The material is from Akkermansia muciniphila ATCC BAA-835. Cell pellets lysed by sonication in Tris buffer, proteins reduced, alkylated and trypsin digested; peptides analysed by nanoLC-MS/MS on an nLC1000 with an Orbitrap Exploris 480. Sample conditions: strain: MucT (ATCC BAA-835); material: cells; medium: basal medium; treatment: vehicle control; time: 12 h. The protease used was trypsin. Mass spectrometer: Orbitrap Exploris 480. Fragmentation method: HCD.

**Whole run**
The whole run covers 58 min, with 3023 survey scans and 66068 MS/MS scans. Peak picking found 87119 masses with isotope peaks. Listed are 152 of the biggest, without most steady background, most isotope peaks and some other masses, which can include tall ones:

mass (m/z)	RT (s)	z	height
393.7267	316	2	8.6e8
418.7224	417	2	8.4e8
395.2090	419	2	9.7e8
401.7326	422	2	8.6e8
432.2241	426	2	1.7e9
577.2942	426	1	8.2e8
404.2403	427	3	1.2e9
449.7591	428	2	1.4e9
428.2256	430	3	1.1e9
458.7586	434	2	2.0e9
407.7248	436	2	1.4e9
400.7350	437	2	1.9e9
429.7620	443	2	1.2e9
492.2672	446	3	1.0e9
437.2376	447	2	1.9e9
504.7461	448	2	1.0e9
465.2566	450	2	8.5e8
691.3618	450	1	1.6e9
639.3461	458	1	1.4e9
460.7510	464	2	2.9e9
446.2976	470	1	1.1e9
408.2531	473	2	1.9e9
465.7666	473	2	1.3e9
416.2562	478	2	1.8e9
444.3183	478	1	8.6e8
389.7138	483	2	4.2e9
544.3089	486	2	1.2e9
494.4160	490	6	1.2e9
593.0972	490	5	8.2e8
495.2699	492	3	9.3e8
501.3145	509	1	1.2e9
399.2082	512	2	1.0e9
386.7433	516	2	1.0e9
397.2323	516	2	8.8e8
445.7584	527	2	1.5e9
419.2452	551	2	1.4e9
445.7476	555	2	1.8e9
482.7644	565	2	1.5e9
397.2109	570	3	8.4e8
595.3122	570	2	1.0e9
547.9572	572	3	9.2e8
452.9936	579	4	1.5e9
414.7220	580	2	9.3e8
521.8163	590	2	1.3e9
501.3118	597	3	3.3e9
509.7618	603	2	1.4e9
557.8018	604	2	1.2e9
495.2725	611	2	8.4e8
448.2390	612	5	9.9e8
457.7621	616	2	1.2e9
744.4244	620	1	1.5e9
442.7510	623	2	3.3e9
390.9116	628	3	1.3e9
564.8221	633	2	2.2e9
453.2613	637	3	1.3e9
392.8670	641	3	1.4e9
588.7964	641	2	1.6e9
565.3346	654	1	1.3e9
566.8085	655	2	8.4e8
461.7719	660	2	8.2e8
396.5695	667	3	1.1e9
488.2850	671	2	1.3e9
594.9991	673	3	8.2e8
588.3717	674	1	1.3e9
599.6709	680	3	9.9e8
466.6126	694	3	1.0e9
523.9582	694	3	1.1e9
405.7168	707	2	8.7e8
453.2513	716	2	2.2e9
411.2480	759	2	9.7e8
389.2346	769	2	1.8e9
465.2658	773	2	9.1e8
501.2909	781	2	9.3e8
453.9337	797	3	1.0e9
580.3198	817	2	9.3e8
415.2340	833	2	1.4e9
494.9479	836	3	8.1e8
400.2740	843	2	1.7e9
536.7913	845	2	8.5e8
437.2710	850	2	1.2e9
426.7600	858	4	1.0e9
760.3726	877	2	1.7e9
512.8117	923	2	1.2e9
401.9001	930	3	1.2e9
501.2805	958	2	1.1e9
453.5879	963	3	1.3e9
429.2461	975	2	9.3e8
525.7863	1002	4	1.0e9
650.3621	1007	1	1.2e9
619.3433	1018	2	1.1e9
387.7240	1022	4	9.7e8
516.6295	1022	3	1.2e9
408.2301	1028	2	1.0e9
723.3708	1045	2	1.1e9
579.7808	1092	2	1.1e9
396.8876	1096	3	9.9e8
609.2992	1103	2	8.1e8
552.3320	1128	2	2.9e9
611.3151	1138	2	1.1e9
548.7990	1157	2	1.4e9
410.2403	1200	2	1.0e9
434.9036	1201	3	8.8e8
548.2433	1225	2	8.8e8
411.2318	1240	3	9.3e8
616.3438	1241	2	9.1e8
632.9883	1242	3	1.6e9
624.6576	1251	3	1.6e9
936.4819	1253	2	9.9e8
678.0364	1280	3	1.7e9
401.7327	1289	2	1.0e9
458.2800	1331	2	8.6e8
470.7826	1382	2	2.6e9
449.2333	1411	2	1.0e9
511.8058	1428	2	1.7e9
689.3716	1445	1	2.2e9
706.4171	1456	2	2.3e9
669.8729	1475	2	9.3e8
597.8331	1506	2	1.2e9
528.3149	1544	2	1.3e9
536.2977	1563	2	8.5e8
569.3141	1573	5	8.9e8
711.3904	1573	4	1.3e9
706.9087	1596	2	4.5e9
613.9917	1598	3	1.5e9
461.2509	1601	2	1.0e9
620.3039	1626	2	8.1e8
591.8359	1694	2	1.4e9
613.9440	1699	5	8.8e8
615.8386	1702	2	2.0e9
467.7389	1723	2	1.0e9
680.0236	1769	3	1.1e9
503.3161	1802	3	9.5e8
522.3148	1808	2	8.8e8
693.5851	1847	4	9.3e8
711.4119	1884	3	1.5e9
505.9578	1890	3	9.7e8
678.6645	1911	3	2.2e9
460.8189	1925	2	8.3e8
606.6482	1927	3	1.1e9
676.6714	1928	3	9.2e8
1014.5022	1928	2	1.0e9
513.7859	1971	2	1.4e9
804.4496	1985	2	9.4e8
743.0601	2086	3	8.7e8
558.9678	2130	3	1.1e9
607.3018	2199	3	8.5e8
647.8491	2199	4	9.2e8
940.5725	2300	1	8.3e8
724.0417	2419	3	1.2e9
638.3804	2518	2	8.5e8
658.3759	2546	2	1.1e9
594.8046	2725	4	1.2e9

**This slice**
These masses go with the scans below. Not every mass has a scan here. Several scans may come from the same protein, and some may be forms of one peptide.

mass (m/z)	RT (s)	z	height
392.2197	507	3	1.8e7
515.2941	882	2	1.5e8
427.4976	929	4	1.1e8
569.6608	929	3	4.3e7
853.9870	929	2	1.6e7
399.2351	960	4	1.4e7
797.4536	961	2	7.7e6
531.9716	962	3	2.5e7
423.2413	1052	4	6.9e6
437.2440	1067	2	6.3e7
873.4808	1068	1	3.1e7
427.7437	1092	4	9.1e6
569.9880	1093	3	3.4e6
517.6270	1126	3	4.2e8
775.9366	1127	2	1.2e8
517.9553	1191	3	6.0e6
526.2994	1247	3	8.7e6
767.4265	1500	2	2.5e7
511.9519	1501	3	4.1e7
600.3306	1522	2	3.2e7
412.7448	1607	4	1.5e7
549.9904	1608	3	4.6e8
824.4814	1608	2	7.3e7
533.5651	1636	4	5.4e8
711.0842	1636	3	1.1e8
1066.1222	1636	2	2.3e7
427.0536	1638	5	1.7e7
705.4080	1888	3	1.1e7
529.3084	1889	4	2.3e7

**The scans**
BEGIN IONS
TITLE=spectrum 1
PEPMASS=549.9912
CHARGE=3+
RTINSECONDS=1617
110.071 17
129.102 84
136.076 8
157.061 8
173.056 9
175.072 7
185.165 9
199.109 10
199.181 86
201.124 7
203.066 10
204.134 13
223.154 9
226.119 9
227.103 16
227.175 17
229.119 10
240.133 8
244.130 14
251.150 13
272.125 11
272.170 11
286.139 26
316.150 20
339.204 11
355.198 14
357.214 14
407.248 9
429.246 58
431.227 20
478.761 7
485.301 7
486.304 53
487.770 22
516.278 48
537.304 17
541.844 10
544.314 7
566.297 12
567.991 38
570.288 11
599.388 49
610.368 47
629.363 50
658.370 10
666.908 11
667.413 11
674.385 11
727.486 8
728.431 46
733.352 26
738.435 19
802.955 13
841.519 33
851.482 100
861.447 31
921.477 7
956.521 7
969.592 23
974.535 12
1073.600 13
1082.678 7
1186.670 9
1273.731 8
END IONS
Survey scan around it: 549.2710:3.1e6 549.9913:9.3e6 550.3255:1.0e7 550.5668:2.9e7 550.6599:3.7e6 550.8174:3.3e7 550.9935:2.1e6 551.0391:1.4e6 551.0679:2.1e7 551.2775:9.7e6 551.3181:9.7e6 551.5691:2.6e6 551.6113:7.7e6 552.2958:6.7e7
Likeliest peptide: SDLIHINQKLTIPR (prob. 99%)
Assignments:
y2: 272.17
y4: 486.30
y5: 599.39
y6: 727.49
y8: 969.59
y8++: 485.30
y9: 1082.68
y9++: 541.84
y10++: 610.37
y11++: 666.91
b2: 203.07
b3: 316.15
b5: 566.30
b8: 921.48
b9-H2O++: 516.28
b13-H2O++: 728.43
a2: 175.07
parent-NH3+++: 544.31
imm H: 110.07
y11++ M+1: 667.41

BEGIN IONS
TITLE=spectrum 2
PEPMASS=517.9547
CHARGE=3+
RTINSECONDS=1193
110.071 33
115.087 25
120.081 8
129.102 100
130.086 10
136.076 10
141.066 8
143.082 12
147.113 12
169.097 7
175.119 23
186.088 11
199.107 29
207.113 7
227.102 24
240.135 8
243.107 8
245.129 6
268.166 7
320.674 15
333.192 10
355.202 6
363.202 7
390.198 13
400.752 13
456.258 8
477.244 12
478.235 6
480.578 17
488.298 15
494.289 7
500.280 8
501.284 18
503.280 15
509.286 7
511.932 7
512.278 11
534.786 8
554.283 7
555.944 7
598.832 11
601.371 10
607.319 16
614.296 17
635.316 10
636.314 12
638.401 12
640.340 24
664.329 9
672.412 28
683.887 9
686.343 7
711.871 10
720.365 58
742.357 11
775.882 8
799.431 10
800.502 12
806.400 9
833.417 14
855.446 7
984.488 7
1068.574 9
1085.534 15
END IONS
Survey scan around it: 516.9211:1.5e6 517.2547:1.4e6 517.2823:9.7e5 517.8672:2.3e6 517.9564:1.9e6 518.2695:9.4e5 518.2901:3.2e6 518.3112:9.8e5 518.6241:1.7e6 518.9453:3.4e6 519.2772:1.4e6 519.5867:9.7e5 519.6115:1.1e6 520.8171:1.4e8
Likeliest peptide: ANGLKSDLIHINQ(deam)K (prob. 85%) or ANGLKSDLIHIN(deam)QK (prob. 10%)
Assignments (top candidate):
y1: 147.11
y3: 390.20
y4: 503.28
y5: 640.34
y5++: 320.67
y9: 1068.57
y9++: 534.79
y10++: 598.83
y12++: 683.89
y12+++: 456.26
b2: 186.09
b3: 243.11
b7: 686.34
b8: 799.43
y1-H2O: 129.10
y1-NH3: 130.09
parent-NH3+++: 512.28
imm H: 110.07

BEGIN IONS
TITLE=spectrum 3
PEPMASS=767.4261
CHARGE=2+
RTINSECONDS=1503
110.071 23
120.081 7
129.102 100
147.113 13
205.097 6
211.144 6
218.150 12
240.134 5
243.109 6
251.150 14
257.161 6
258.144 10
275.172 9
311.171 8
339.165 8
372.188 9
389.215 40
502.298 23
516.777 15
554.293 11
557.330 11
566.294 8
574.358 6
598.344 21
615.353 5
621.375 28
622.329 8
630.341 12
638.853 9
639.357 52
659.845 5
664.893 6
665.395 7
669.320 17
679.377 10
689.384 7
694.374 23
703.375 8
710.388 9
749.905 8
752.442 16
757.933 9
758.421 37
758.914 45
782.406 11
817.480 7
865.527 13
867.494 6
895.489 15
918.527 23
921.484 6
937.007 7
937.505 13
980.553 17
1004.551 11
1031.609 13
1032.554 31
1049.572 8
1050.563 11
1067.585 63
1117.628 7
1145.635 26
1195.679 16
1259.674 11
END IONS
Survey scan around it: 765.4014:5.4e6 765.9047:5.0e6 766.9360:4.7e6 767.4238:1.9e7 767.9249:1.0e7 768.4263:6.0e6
Likeliest peptide: AN(-nh3)GLKSDLIHINQK (prob. 50%) or none of these (prob. 50%)
Assignments:
y1: 147.11
y2: 275.17
y3: 389.22
y4: 502.30
y5: 639.36
y6: 752.44
y7: 865.53
y8: 980.55
y9: 1067.59
y10: 1195.68
y10++: 598.34
b4: 339.17
b6: 554.29
b7: 669.32
b8: 782.41
b9: 895.49
b10: 1032.55
b10++: 516.78
b11: 1145.64
b12: 1259.67
b12++: 630.34
b13++: 694.37
y1-H2O: 129.10
y2-H2O: 257.16
y2-NH3: 258.14
y3-NH3: 372.19
y5-NH3: 622.33
y9-H2O: 1049.57
y9-NH3: 1050.56
a4: 311.17
a9: 867.49
a10: 1004.55
parent-H2O++: 758.42
parent-NH3++: 758.91
internal NQ: 243.11
internal IH: 251.15
imm H: 110.07

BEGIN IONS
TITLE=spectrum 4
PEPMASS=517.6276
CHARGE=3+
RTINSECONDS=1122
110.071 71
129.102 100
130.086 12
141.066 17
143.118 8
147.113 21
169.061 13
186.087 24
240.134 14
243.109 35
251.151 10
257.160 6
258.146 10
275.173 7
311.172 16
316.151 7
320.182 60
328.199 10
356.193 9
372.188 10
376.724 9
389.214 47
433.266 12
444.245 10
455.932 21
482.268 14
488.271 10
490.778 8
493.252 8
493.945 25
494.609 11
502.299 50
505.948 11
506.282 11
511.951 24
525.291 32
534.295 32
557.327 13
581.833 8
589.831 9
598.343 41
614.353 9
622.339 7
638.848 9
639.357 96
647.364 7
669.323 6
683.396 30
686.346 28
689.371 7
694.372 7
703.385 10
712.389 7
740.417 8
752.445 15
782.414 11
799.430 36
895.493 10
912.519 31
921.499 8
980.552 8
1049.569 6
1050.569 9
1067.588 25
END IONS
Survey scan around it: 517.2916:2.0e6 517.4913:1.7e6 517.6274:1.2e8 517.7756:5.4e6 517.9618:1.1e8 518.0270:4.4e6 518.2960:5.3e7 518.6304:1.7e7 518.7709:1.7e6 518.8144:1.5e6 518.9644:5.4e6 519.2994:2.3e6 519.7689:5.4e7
Relative to scan 2, this peptide measures about 0.98 Da lighter. The peaks in common include scan 2's b2, b3, b7, b8 and y1. Moved by the same mass, divided by the ion's charge: that scan's y3 to 389.21, y4 to 502.30, y5 to 639.36, y5++ to 320.18, y9 to 1067.59.
Likeliest peptide: ANGLKSDLIHINQK (prob. 99%)
Assignments:
y1: 147.11
y2: 275.17
y3: 389.21
y4: 502.30
y5: 639.36
y5++: 320.18
y6: 752.45
y6++: 376.72
y7++: 433.27
y8: 980.55
y8++: 490.78
y9: 1067.59
y9++: 534.30
y10++: 598.34
y12++: 683.40
y12+++: 455.93
y13++: 740.42
y13+++: 493.95
b2: 186.09
b3: 243.11
b4: 356.19
b7: 686.35
b8: 799.43
b9: 912.52
b10: 1049.57
b10++: 525.29
b11++: 581.83
b12++: 638.85
y1-H2O: 129.10
y1-NH3: 130.09
y2-H2O: 257.16
y2-NH3: 258.15
y3-NH3: 372.19
y8-NH3++: 482.27
y10-NH3++: 589.83
b2-NH3: 169.06
b7-NH3: 669.32
b9-NH3: 895.49
b13-NH3++: 694.37
a4: 328.20
parent-NH3+++: 511.95
internal IH: 251.15
internal SDL: 316.15
internal LKSD: 444.25
internal HINQ: 493.25
imm H: 110.07

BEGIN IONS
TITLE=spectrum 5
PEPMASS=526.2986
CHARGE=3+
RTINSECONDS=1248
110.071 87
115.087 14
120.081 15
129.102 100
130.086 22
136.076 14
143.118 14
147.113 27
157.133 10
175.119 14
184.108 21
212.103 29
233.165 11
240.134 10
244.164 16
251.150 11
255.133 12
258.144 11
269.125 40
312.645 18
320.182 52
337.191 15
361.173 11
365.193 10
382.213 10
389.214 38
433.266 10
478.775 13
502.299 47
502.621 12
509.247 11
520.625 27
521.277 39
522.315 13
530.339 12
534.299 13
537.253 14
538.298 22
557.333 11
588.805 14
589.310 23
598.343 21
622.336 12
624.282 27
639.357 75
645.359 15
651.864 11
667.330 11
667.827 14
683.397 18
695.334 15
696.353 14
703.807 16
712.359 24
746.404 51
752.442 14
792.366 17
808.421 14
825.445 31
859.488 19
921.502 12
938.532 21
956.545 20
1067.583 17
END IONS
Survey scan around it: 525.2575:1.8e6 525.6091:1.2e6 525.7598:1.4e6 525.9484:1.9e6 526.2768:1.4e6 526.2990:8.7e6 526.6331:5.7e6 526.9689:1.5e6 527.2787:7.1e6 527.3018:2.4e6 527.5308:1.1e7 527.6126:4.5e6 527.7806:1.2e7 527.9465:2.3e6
Relative to scan 4, this peptide measures about 26.01 Da heavier. The peaks in common include scan 4's y5, y5++, y6, y7++, y9, y9++, y10++ and y12++. Moved by the same mass: scan 4's b2 to 212.10, b3 to 269.13, b7 to 712.36, b8 to 825.45, b9 to 938.53.
Likeliest peptide: (+26)-ANGLKSDLIHINQK (prob. 80%) or none of these (prob. 20%)
Assignments:
y1: 147.11
y3: 389.21
y4: 502.30
y5: 639.36
y5++: 320.18
y6: 752.44
y7++: 433.27
y9: 1067.58
y9++: 534.30
y10++: 598.34
y12++: 683.40
b2: 212.10
b3: 269.13
b7: 712.36
b8: 825.45
b9: 938.53
b10++: 538.30
b12++: 651.86
y1-H2O: 129.10
y1-NH3: 130.09
y2-NH3: 258.14
y5-NH3: 622.34
b7-NH3: 695.33
b8-NH3: 808.42
b9-NH3: 921.50
a2: 184.11
parent-NH3+++: 520.63
internal IH: 251.15
internal HIN: 365.19
imm H: 110.07

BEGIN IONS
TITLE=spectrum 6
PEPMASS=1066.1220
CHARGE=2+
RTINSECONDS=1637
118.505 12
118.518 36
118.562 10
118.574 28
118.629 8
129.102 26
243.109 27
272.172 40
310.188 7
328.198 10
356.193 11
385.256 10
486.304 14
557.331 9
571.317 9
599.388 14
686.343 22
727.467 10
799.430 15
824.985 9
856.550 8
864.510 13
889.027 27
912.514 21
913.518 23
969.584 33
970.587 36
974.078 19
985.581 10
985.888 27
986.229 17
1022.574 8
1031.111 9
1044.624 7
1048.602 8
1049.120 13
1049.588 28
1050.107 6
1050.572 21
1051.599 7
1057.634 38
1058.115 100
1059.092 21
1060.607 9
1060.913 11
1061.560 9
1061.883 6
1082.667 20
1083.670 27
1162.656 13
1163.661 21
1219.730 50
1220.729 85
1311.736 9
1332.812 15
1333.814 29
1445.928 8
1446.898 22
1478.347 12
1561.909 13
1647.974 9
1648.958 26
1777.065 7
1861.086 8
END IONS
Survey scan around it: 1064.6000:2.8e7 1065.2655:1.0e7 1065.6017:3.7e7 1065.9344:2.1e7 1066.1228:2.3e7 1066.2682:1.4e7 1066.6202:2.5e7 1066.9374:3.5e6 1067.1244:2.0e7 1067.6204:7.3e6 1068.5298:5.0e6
Against scan 1, this peptide measures about 483.28 Da heavier. Recurring here: that scan's y2, y4, y5, y8 and y9. Moved by the same mass: scan 1's b2 to 686.34 (b7 here), b3 to 799.43 (b8 here).
Likeliest peptide: ANGLKSDLIHINQKLTIPR (prob. 99%)
Assignments:
y2: 272.17
y3: 385.26
y4: 486.30
y5: 599.39
y8: 969.58
y9: 1082.67
y10: 1219.73
y11: 1332.81
b3: 243.11
b4: 356.19
b6: 571.32
b7: 686.34
b8: 799.43
b9: 912.51
b11: 1162.66
a4: 328.20
b9 M+1: 913.52
y8 M+1: 970.59
y9 M+1: 1083.67

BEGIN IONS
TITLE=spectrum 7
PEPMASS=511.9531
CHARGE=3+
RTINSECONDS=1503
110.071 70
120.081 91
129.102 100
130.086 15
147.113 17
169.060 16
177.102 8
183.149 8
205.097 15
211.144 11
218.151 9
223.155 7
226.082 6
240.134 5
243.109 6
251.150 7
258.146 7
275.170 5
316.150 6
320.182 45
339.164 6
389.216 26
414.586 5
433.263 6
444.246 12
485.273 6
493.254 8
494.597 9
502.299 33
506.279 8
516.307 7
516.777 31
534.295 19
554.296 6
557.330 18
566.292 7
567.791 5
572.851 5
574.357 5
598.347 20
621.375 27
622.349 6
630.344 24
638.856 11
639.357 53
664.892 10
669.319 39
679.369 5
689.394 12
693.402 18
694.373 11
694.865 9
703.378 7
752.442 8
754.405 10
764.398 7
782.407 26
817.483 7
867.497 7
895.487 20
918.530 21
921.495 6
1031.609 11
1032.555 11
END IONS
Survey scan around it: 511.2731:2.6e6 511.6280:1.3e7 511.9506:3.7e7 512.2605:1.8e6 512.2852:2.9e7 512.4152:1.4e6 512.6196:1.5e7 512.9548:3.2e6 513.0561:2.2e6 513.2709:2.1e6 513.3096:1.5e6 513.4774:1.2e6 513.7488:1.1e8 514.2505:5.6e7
Relative to scan 4, the neutral mass is about 17.02 Da lighter. Shared peaks include scan 4's y3, y4, y5, y5++, y6, y7++, y9++ and y10++. Moved by the same mass: that scan's b2 to 169.06, b3 to 226.08, b4 to 339.16, b7 to 669.32, b8 to 782.41.
Likeliest peptide: AN(-nh3)GLKSDLIHINQK (prob. 70%) or none of these (prob. 30%)
Assignments:
y1: 147.11
y2: 275.17
y3: 389.22
y4: 502.30
y5: 639.36
y5++: 320.18
y6: 752.44
y7++: 433.26
y9++: 534.30
y10++: 598.35
b2: 169.06
b3: 226.08
b4: 339.16
b6: 554.30
b7: 669.32
b8: 782.41
b9: 895.49
b10: 1032.56
b10++: 516.78
b12++: 630.34
b13++: 694.37
y1-H2O: 129.10
y1-NH3: 130.09
y2-NH3: 258.15
y4-NH3: 485.27
b8-H2O: 764.40
a8: 754.41
a9: 867.50
parent-NH3+++: 506.28
internal IH-CO: 223.16
internal NQ: 243.11
internal IH: 251.15
internal SDL: 316.15
internal LKSD: 444.25
internal HINQ: 493.25
imm H: 110.07

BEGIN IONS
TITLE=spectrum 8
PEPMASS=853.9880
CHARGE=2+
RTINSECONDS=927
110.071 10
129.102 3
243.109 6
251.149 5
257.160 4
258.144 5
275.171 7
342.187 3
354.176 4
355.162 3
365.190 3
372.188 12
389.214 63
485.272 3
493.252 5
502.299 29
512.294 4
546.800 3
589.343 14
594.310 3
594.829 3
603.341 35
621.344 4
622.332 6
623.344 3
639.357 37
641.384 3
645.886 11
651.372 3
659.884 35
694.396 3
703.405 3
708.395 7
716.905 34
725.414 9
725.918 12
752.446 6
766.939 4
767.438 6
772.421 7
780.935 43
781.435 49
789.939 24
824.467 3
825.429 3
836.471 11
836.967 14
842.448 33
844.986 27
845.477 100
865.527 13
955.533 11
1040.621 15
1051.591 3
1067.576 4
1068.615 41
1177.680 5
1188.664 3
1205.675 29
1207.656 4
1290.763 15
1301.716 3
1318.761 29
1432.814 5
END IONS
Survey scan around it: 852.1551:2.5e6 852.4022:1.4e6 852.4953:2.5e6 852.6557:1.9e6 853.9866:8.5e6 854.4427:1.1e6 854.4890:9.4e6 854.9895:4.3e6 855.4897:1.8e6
Compared with scan 4, the neutral mass is about 156.10 Da heavier. Recurring here: that scan's y2, y3, y4, y5, y6 and y9. Shifted by that mass: scan 4's b2 to 342.19 (b3 here), b4 to 512.29 (b5 here), b7 to 842.45 (b8 here), b8 to 955.53 (b9 here), b9 to 1068.62 (b10 here).
Likeliest peptide: RANGLKSDLIHINQK (prob. 99%)
Assignments:
y2: 275.17
y3: 389.21
y4: 502.30
y5: 639.36
y6: 752.45
y7: 865.53
y9: 1067.58
b3: 342.19
b5: 512.29
b8: 842.45
b9: 955.53
b10: 1068.62
b11: 1205.68
b11++: 603.34
b12: 1318.76
b12++: 659.88
b13: 1432.81
b13++: 716.91
b14++: 780.94
y1-H2O: 129.10
y2-H2O: 257.16
y2-NH3: 258.14
y3-NH3: 372.19
y4-NH3: 485.27
y5-NH3: 622.33
y10-H2O++: 589.34
y11-H2O: 1290.76
y11-H2O++: 645.89
b8-NH3: 825.43
b10-NH3: 1051.59
b11-NH3++: 594.83
b12-NH3++: 651.37
b13-NH3++: 708.40
b14-NH3++: 772.42
a10: 1040.62
a11: 1177.68
parent-H2O++: 844.99
parent-NH3++: 845.48
internal NQ: 243.11
internal IH: 251.15
internal HINQ: 493.25
imm H: 110.07
b14++ M+1: 781.44

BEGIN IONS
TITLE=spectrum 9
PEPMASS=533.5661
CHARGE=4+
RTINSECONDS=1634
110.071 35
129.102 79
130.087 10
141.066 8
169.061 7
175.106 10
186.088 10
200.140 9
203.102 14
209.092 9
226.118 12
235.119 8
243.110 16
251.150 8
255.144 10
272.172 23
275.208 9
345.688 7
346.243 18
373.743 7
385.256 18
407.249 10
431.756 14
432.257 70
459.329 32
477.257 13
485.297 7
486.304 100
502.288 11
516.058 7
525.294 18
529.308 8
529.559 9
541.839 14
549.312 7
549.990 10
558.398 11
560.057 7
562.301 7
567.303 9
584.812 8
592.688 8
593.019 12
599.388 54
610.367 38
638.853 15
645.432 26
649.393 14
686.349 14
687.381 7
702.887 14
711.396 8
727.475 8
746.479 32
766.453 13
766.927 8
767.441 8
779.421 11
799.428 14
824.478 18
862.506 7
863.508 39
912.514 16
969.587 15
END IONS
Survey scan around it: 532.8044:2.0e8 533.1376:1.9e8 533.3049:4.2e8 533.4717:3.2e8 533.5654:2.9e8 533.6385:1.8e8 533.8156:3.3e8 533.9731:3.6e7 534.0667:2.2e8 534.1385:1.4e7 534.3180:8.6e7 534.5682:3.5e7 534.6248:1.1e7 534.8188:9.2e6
The same neutral mass as scan 6, in a different charge state and at about the same time. The peaks in common include that scan's b7, b8, b9, y2, y3, y4, y5 and y8.
Likeliest peptide: ANGLKSDLIHINQKLTIPR (prob. 99%)
Assignments:
y2: 272.17
y3: 385.26
y4: 486.30
y5: 599.39
y6: 727.48
y8: 969.59
y8++: 485.30
y9++: 541.84
y10++: 610.37
y10+++: 407.25
y14++: 824.48
y14+++: 549.99
y15+++: 592.69
y17+++: 649.39
b2: 186.09
b3: 243.11
b7: 686.35
b8: 799.43
b9: 912.51
b10++: 525.29
b12++: 638.85
b13++: 702.89
b14++: 766.93
b15+++: 549.31
y2-NH3: 255.14
b2-NH3: 169.06
parent-NH3++++: 529.31
internal IH: 251.15
imm H: 110.07
parent-NH3++++ M+1: 529.56
y15+++ M+1: 593.02

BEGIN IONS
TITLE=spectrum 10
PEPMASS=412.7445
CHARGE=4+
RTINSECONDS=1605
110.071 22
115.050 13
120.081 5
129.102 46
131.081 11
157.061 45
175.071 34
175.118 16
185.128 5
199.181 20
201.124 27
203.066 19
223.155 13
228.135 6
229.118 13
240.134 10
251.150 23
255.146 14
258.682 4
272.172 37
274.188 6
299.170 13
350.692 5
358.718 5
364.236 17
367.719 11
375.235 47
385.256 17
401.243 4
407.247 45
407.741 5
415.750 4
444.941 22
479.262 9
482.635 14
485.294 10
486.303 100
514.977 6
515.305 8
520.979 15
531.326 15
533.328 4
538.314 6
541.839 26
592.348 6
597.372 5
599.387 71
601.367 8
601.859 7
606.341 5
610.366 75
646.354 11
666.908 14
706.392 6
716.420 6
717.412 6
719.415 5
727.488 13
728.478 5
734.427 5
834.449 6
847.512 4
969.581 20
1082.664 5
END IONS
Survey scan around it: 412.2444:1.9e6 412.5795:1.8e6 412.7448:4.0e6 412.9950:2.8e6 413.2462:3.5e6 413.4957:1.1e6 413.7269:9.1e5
The same neutral mass as scan 1, at another charge and at about the same time. Shared peaks include scan 1's y5, y6, y8, y8++, y9, y9++, y10++ and y11++.
Likeliest peptide: SDLIHINQKLTIPR (prob. 99%)
Assignments:
y1: 175.12
y2: 272.17
y3: 385.26
y4: 486.30
y5: 599.39
y6: 727.49
y8: 969.58
y8++: 485.29
y9: 1082.66
y9++: 541.84
y10++: 610.37
y10+++: 407.25
y11++: 666.91
y11+++: 444.94
y12+++: 482.64
y13+++: 520.98
b2: 203.07
y2-NH3: 255.15
y9-NH3++: 533.33
y10-H2O++: 601.37
y10-NH3++: 601.86
a2: 175.07
internal DL-CO: 201.12
internal IH-CO: 223.16
internal IN: 228.14
internal DL: 229.12
internal IH: 251.15
internal LIH: 364.24
internal DLIH: 479.26
imm H: 110.07

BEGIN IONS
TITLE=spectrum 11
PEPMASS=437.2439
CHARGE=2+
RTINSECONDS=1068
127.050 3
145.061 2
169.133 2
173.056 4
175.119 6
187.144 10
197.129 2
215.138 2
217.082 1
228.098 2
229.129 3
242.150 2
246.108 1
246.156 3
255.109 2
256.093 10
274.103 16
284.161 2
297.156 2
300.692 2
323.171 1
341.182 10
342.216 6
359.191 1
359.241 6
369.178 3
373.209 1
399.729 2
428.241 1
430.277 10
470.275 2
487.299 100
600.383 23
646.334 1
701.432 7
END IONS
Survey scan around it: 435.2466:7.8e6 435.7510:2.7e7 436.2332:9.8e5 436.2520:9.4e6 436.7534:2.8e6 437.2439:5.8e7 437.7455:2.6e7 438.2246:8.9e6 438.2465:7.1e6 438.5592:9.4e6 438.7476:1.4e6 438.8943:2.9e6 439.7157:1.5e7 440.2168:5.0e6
Likeliest peptide: GDTLGAIAR (prob. 99%)
Assignments:
y1: 175.12
y2: 246.16
y3: 359.24
y4: 430.28
y5: 487.30
y6: 600.38
y6++: 300.69
y7: 701.43
b2: 173.06
b3: 274.10
y2-NH3: 229.13
y3-NH3: 342.22
y5-NH3: 470.28
y8-H2O++: 399.73
b3-H2O: 256.09
b4-H2O: 369.18
a2: 145.06
a3: 246.11
parent-H2O++: 428.24
internal TL-CO: 187.14
internal TL-H2O: 197.13
internal TL: 215.14
internal DT: 217.08
internal LGA: 242.15

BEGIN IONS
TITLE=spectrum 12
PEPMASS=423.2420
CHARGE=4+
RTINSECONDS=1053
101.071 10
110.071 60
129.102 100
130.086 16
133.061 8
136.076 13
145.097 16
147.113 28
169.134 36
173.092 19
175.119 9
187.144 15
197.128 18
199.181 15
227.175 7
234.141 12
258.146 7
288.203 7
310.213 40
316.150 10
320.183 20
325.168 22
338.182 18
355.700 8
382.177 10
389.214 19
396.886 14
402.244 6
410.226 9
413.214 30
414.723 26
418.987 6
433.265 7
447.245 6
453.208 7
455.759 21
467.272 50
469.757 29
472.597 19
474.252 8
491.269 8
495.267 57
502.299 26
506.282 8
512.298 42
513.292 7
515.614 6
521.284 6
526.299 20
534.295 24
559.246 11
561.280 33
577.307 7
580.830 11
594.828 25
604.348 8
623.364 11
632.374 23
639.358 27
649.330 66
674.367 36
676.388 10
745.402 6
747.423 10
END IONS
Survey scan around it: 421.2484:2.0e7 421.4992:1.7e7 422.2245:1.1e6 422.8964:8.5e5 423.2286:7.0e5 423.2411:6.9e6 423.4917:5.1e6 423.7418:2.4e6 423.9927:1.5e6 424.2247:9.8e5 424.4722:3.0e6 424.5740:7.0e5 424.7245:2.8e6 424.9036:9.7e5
Relative to scan 8, this peptide measures about 17.02 Da lighter. The peaks in common include that scan's y3, y4 and y5. Shifted by that mass, divided by the ion's charge: scan 8's b5 to 495.27, b11++ to 594.83.
Likeliest peptide: RAN(-nh3)GLKSDLIHINQK (prob. 70%) or none of these (prob. 30%)
Assignments:
y1: 147.11
y3: 389.21
y4: 502.30
y5: 639.36
y5++: 320.18
y7++: 433.27
y9++: 534.30
b4: 382.18
b5: 495.27
b6: 623.36
b7++: 355.70
b8++: 413.21
b9++: 469.76
b10++: 526.30
b11++: 594.83
b11+++: 396.89
b13+++: 472.60
y1-H2O: 129.10
y1-NH3: 130.09
y2-NH3: 258.15
a5: 467.27
parent-NH3++++: 418.99
internal SDL: 316.15
imm Q: 101.07
imm H: 110.07

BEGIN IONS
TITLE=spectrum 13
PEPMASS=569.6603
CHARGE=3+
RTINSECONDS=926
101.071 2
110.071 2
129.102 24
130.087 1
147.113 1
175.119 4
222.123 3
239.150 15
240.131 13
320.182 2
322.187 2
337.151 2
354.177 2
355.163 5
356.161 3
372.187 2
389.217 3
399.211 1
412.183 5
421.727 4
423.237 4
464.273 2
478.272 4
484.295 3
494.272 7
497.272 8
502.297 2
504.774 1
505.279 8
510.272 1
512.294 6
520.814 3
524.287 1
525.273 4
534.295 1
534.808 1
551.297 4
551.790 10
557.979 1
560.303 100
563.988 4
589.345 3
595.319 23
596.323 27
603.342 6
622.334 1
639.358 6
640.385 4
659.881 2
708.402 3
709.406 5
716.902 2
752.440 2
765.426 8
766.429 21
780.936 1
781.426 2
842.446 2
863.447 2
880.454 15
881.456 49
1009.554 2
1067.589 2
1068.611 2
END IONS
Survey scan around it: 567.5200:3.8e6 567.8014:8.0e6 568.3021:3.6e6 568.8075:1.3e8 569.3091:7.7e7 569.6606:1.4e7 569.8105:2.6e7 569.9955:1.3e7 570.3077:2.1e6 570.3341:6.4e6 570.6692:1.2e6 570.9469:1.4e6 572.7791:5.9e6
Same neutral mass as scan 8, at another charge and at about the same time. The peaks in common include that scan's b12++, b13++, b14++, y3, y4, y5, y6 and y9.
Likeliest peptide: RANGLKSDLIHINQK (prob. 99%)
Assignments:
y1: 147.11
y3: 389.22
y4: 502.30
y5: 639.36
y5++: 320.18
y6: 752.44
y9: 1067.59
y9++: 534.30
b4: 399.21
b5: 512.29
b6: 640.39
b8: 842.45
b8++: 421.73
b9++: 478.27
b10: 1068.61
b10++: 534.81
b11++: 603.34
b12++: 659.88
b13++: 716.90
b14++: 780.94
y1-H2O: 129.10
y1-NH3: 130.09
y3-NH3: 372.19
y5-NH3: 622.33
y10-H2O++: 589.35
b7-H2O: 709.41
b13-NH3++: 708.40
a5: 484.30
parent-NH3+++: 563.99
imm Q: 101.07
imm H: 110.07
Probable co-eluting peptide: QKDGITATFR (2+, m/z 568.81): y1 175.12, y2 322.19, y3 423.24, y4 494.27, y5 595.32, y7 765.43, y8 880.45

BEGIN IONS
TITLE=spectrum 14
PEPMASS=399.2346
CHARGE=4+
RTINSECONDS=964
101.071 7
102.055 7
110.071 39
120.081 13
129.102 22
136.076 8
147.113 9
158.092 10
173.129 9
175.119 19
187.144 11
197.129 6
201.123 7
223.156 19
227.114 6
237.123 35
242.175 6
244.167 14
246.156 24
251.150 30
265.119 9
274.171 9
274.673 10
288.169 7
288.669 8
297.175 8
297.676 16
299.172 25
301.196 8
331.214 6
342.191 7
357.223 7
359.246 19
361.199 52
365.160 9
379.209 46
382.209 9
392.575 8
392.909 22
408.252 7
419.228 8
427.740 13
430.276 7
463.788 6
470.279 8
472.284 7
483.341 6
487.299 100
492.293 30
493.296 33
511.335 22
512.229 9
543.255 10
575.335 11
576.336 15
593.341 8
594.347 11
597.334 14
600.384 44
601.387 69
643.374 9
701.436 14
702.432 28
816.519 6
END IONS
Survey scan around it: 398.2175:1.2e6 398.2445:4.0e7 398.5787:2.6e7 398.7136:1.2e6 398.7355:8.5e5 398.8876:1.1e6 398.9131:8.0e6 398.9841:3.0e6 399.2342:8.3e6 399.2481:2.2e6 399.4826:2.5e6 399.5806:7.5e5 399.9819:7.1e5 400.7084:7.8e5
Relative to scan 11, this peptide measures about 720.44 Da heavier. Shared peaks include that scan's y1, y2, y3, y4, y5, y6 and y7.
Likeliest peptide: TYTVKKGDTLGAIAR (prob. 90%)
Assignments:
y1: 175.12
y2: 246.16
y3: 359.25
y4: 430.28
y5: 487.30
y6: 600.38
y7: 701.44
b2: 265.12
y1-NH3: 158.09
y5-NH3: 470.28
y10-H2O++: 492.29
b5-H2O++: 288.17
a2: 237.12
imm Y: 136.08

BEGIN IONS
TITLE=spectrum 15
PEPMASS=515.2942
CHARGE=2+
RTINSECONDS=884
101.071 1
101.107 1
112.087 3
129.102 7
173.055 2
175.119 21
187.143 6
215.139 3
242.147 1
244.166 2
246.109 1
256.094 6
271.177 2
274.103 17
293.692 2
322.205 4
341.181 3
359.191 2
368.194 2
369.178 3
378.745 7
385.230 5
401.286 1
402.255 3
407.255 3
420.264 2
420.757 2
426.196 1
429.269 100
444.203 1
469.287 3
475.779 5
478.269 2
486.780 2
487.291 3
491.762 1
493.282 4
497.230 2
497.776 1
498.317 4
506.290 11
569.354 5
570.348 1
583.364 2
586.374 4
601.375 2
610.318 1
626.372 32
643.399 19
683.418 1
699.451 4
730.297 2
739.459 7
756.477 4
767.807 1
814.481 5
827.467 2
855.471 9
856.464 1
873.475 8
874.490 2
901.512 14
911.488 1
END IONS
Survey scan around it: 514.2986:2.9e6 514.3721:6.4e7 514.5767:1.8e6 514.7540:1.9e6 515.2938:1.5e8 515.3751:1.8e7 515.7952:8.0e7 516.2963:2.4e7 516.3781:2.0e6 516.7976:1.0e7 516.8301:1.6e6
Relative to scan 11, this peptide measures about 156.10 Da heavier. Shared peaks include that scan's b2, b3 and y1. Shifted by that mass, divided by the ion's charge: that scan's y2 to 402.26 (y3 here), y4 to 586.37 (y5 here), y5 to 643.40 (y6 here), y6 to 756.48 (y7 here), y6++ to 378.75 (y7++ here).
Likeliest peptide: GDTLGAIARR (prob. 99%)
Assignments:
y1: 175.12
y3: 402.26
y5: 586.37
y5++: 293.69
y6: 643.40
y6++: 322.21
y7: 756.48
y7++: 378.75
y8++: 429.27
y9++: 486.78
b2: 173.06
b3: 274.10
b5: 444.20
b9: 855.47
y3-NH3: 385.23
y4-NH3: 498.32
y5-NH3: 569.35
y6-NH3: 626.37
y7-NH3: 739.46
y8-H2O++: 420.26
y8-NH3++: 420.76
y9-NH3++: 478.27
b3-H2O: 256.09
b4-H2O: 369.18
b5-H2O: 426.20
b6-H2O: 497.23
b7-H2O: 610.32
a3: 246.11
a9: 827.47
parent-H2O++: 506.29
internal TL-CO: 187.14
internal TL: 215.14
internal LGA: 242.15
imm R-NH3: 112.09
Probable co-eluting peptide: KSDGQLILR (2+, m/z 515.31): y3 401.29, y6 699.45, y7 814.48, y8 901.51

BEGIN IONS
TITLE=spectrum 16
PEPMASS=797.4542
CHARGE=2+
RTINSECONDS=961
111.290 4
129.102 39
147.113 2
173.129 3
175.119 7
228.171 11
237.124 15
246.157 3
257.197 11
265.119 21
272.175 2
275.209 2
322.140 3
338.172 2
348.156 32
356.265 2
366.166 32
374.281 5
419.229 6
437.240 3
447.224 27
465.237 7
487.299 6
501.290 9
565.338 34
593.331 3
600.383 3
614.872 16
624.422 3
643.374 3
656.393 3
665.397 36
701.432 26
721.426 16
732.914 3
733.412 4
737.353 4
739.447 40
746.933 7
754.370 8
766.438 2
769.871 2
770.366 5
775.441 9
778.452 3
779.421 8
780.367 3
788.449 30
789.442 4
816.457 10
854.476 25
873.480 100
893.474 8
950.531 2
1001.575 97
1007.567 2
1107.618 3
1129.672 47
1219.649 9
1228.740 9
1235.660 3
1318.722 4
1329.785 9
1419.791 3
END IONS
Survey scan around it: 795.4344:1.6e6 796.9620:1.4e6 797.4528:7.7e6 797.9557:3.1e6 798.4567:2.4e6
The same neutral mass as scan 14, at another charge and at about the same time. Recurring here: that scan's b2, y1, y2, y5, y6 and y7.
Likeliest peptide: TYTVKKGDTLGAIAR (prob. 99%)
Assignments:
y1: 175.12
y2: 246.16
y5: 487.30
y6: 600.38
y7: 701.43
y8: 816.46
y9: 873.48
y9++: 437.24
y10: 1001.58
y10++: 501.29
y11: 1129.67
y11++: 565.34
y12: 1228.74
y12++: 614.87
y13: 1329.79
y13++: 665.40
y14++: 746.93
b2: 265.12
b3: 366.17
b4: 465.24
b5: 593.33
b6: 721.43
b7: 778.45
b8: 893.47
b12: 1235.66
b14: 1419.79
y13-H2O++: 656.39
b3-H2O: 348.16
b4-H2O: 447.22
a2: 237.12
a3: 338.17
parent-H2O++: 788.45
internal VK: 228.17
internal KK: 257.20
internal VKK: 356.27

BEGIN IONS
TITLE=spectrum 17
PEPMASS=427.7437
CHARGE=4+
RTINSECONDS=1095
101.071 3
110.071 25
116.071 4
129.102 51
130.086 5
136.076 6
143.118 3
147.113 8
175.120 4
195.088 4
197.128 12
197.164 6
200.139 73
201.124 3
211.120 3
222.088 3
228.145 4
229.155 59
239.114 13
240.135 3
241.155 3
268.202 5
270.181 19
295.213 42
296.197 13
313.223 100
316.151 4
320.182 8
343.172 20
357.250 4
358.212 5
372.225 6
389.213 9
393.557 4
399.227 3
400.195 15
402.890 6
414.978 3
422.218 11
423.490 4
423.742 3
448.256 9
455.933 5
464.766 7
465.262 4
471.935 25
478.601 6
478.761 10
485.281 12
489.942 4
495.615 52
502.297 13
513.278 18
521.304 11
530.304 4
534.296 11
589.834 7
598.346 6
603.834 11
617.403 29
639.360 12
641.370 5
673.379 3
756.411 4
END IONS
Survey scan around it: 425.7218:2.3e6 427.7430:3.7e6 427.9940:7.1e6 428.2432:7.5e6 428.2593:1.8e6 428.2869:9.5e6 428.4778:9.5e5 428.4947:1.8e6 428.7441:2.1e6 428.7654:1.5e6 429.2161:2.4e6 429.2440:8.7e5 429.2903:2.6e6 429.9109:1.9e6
Relative to scan 8, this peptide measures about 0.98 Da heavier. Shared peaks include that scan's y3, y4 and y5. Shifted by that mass, divided by the ion's charge: that scan's b3 to 343.17, b5 to 513.28, b11++ to 603.83.
Likeliest peptide: RAN(deam)GLKSDLIHINQK (prob. 99%)
Assignments:
y1: 147.11
y3: 389.21
y4: 502.30
y5: 639.36
y5++: 320.18
y9++: 534.30
y10++: 598.35
y10+++: 399.23
y12+++: 455.93
b2: 228.15
b3: 343.17
b4: 400.20
b5: 513.28
b6: 641.37
b8++: 422.22
b9++: 478.76
b11++: 603.83
b11+++: 402.89
b13+++: 478.60
y1-H2O: 129.10
y1-NH3: 130.09
y10-NH3++: 589.83
b2-NH3: 211.12
a5: 485.28
parent-NH3++++: 423.49
internal SDL: 316.15
imm Q: 101.07
imm H: 110.07
parent-NH3++++ M+1: 423.74

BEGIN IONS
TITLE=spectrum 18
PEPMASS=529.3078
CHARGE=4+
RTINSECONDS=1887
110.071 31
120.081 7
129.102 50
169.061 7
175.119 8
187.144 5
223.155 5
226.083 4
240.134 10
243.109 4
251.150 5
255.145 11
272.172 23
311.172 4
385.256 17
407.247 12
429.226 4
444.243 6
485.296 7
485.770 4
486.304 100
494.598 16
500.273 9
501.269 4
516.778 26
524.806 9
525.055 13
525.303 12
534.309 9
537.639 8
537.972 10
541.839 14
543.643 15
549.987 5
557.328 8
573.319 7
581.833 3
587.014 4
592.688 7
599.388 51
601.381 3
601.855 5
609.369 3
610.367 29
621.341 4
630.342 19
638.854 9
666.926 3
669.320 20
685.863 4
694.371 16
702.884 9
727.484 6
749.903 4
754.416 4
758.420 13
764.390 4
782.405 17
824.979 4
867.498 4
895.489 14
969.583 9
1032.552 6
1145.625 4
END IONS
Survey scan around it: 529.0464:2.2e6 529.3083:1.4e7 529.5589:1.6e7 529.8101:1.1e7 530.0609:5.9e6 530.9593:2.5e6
Against scan 6, this peptide measures about 17.03 Da lighter. The peaks in common include scan 6's y2, y3, y4, y5 and y8. Moved by the same mass: scan 6's b3 to 226.08, b7 to 669.32, b8 to 782.41, b9 to 895.49, b11 to 1145.63.
Likeliest peptide: AN(-nh3)GLKSDLIHINQKLTIPR (prob. 65%) or none of these (prob. 35%)
Assignments:
y1: 175.12
y2: 272.17
y3: 385.26
y4: 486.30
y5: 599.39
y6: 727.48
y8: 969.58
y8++: 485.30
y9++: 541.84
y10++: 610.37
y10+++: 407.25
y14+++: 549.99
y15+++: 592.69
b2: 169.06
b3: 226.08
b7: 669.32
b8: 782.41
b9: 895.49
b10: 1032.55
b10++: 516.78
b11: 1145.63
b11++: 573.32
b12++: 630.34
b13++: 694.37
b14++: 758.42
b15+++: 543.64
y2-NH3: 255.15
y10-NH3++: 601.86
b8-H2O: 764.39
b12-H2O++: 621.34
b13-NH3++: 685.86
b14-NH3++: 749.90
a9: 867.50
parent-H2O++++: 524.81
parent-NH3++++: 525.06
internal IH-CO: 223.16
internal NQ: 243.11
internal IH: 251.15
internal LKSD: 444.24
imm H: 110.07
parent-NH3++++ M+1: 525.30

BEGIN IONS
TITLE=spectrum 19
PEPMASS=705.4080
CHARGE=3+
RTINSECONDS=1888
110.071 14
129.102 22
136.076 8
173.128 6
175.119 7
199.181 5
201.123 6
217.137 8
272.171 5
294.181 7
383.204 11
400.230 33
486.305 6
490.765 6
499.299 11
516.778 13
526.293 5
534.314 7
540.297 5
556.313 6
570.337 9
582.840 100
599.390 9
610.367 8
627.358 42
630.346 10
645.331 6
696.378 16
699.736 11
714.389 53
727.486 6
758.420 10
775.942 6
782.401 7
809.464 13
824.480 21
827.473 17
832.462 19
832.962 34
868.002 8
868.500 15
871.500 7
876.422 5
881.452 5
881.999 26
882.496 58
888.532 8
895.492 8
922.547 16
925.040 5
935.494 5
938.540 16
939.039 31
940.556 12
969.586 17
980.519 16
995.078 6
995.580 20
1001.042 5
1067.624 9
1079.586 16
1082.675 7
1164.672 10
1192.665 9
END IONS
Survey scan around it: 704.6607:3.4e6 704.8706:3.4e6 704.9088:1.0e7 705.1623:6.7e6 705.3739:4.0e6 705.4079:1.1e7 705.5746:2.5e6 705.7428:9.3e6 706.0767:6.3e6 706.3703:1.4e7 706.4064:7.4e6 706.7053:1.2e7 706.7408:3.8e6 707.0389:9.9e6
Compared with scan 6, the neutral mass is about 17.03 Da lighter. Shared peaks include scan 6's y2, y4, y5, y8 and y9. Moved by the same mass: that scan's b8 to 782.40, b9 to 895.49.
Likeliest peptide: AN(-nh3)GLKSDLIHINQKLTIPR (prob. 70%) or none of these (prob. 30%)
Assignments:
y1: 175.12
y2: 272.17
y4: 486.31
y5: 599.39
y6: 727.49
y8: 969.59
y9: 1082.68
y10++: 610.37
y14++: 824.48
y15++: 888.53
b8: 782.40
b9: 895.49
b10++: 516.78
b12++: 630.35
b14++: 758.42
parent-NH3+++: 699.74
imm H: 110.07

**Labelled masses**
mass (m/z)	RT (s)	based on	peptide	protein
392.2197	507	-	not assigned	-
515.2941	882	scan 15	GDTLGAIARR	Peptidoglycan-binding LysM (B2UQB9)
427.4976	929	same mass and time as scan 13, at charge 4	RANGLKSDLIHINQK	Peptidoglycan-binding LysM (B2UQB9)
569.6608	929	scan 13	RANGLKSDLIHINQK	Peptidoglycan-binding LysM (B2UQB9)
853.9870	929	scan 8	RANGLKSDLIHINQK	Peptidoglycan-binding LysM (B2UQB9)
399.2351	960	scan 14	TYTVKKGDTLGAIAR	Peptidoglycan-binding LysM (B2UQB9)
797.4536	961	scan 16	TYTVKKGDTLGAIAR	Peptidoglycan-binding LysM (B2UQB9)
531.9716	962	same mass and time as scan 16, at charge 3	TYTVKKGDTLGAIAR	Peptidoglycan-binding LysM (B2UQB9)
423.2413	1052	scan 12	RAN(-nh3)GLKSDLIHINQK (uncertain)	Peptidoglycan-binding LysM (B2UQB9), if the peptide is right
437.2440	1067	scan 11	GDTLGAIAR	Peptidoglycan-binding LysM (B2UQB9)
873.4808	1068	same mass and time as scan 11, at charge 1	GDTLGAIAR	Peptidoglycan-binding LysM (B2UQB9)
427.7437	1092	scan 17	RAN(deam)GLKSDLIHINQK	Peptidoglycan-binding LysM (B2UQB9)
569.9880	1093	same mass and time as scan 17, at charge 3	RAN(deam)GLKSDLIHINQK	Peptidoglycan-binding LysM (B2UQB9)
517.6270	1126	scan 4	ANGLKSDLIHINQK	Peptidoglycan-binding LysM (B2UQB9)
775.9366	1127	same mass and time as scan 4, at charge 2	ANGLKSDLIHINQK	Peptidoglycan-binding LysM (B2UQB9)
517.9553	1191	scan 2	ANGLKSDLIHINQ(deam)K (site uncertain)	Peptidoglycan-binding LysM (B2UQB9)
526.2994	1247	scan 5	(+26)-ANGLKSDLIHINQK (uncertain)	Peptidoglycan-binding LysM (B2UQB9), if the peptide is right
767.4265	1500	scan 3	AN(-nh3)GLKSDLIHINQK (uncertain)	Peptidoglycan-binding LysM (B2UQB9), if the peptide is right
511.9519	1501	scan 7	AN(-nh3)GLKSDLIHINQK (uncertain)	Peptidoglycan-binding LysM (B2UQB9), if the peptide is right
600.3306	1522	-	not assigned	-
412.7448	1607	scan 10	SDLIHINQKLTIPR	Peptidoglycan-binding LysM (B2UQB9)
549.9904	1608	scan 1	SDLIHINQKLTIPR	Peptidoglycan-binding LysM (B2UQB9)
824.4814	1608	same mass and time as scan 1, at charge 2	SDLIHINQKLTIPR	Peptidoglycan-binding LysM (B2UQB9)
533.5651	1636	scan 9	ANGLKSDLIHINQKLTIPR	Peptidoglycan-binding LysM (B2UQB9)
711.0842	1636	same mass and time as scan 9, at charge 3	ANGLKSDLIHINQKLTIPR	Peptidoglycan-binding LysM (B2UQB9)
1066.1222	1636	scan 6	ANGLKSDLIHINQKLTIPR	Peptidoglycan-binding LysM (B2UQB9)
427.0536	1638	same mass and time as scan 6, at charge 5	ANGLKSDLIHINQKLTIPR	Peptidoglycan-binding LysM (B2UQB9)
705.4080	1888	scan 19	AN(-nh3)GLKSDLIHINQKLTIPR (uncertain)	Peptidoglycan-binding LysM (B2UQB9), if the peptide is right
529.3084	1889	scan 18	AN(-nh3)GLKSDLIHINQKLTIPR (uncertain)	Peptidoglycan-binding LysM (B2UQB9), if the peptide is right

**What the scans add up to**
- Scans 1, 2, 4, 6, 8, 9, 10, 11, 13, 14, 15, 16 and 17: 7 peptides of Peptidoglycan-binding LysM (Amuc_0821, B2UQB9). These scans cover residues 118-133 and 143-162 of its 164 residues. Scans 3, 5, 7, 12, 18 and 19 may belong here too.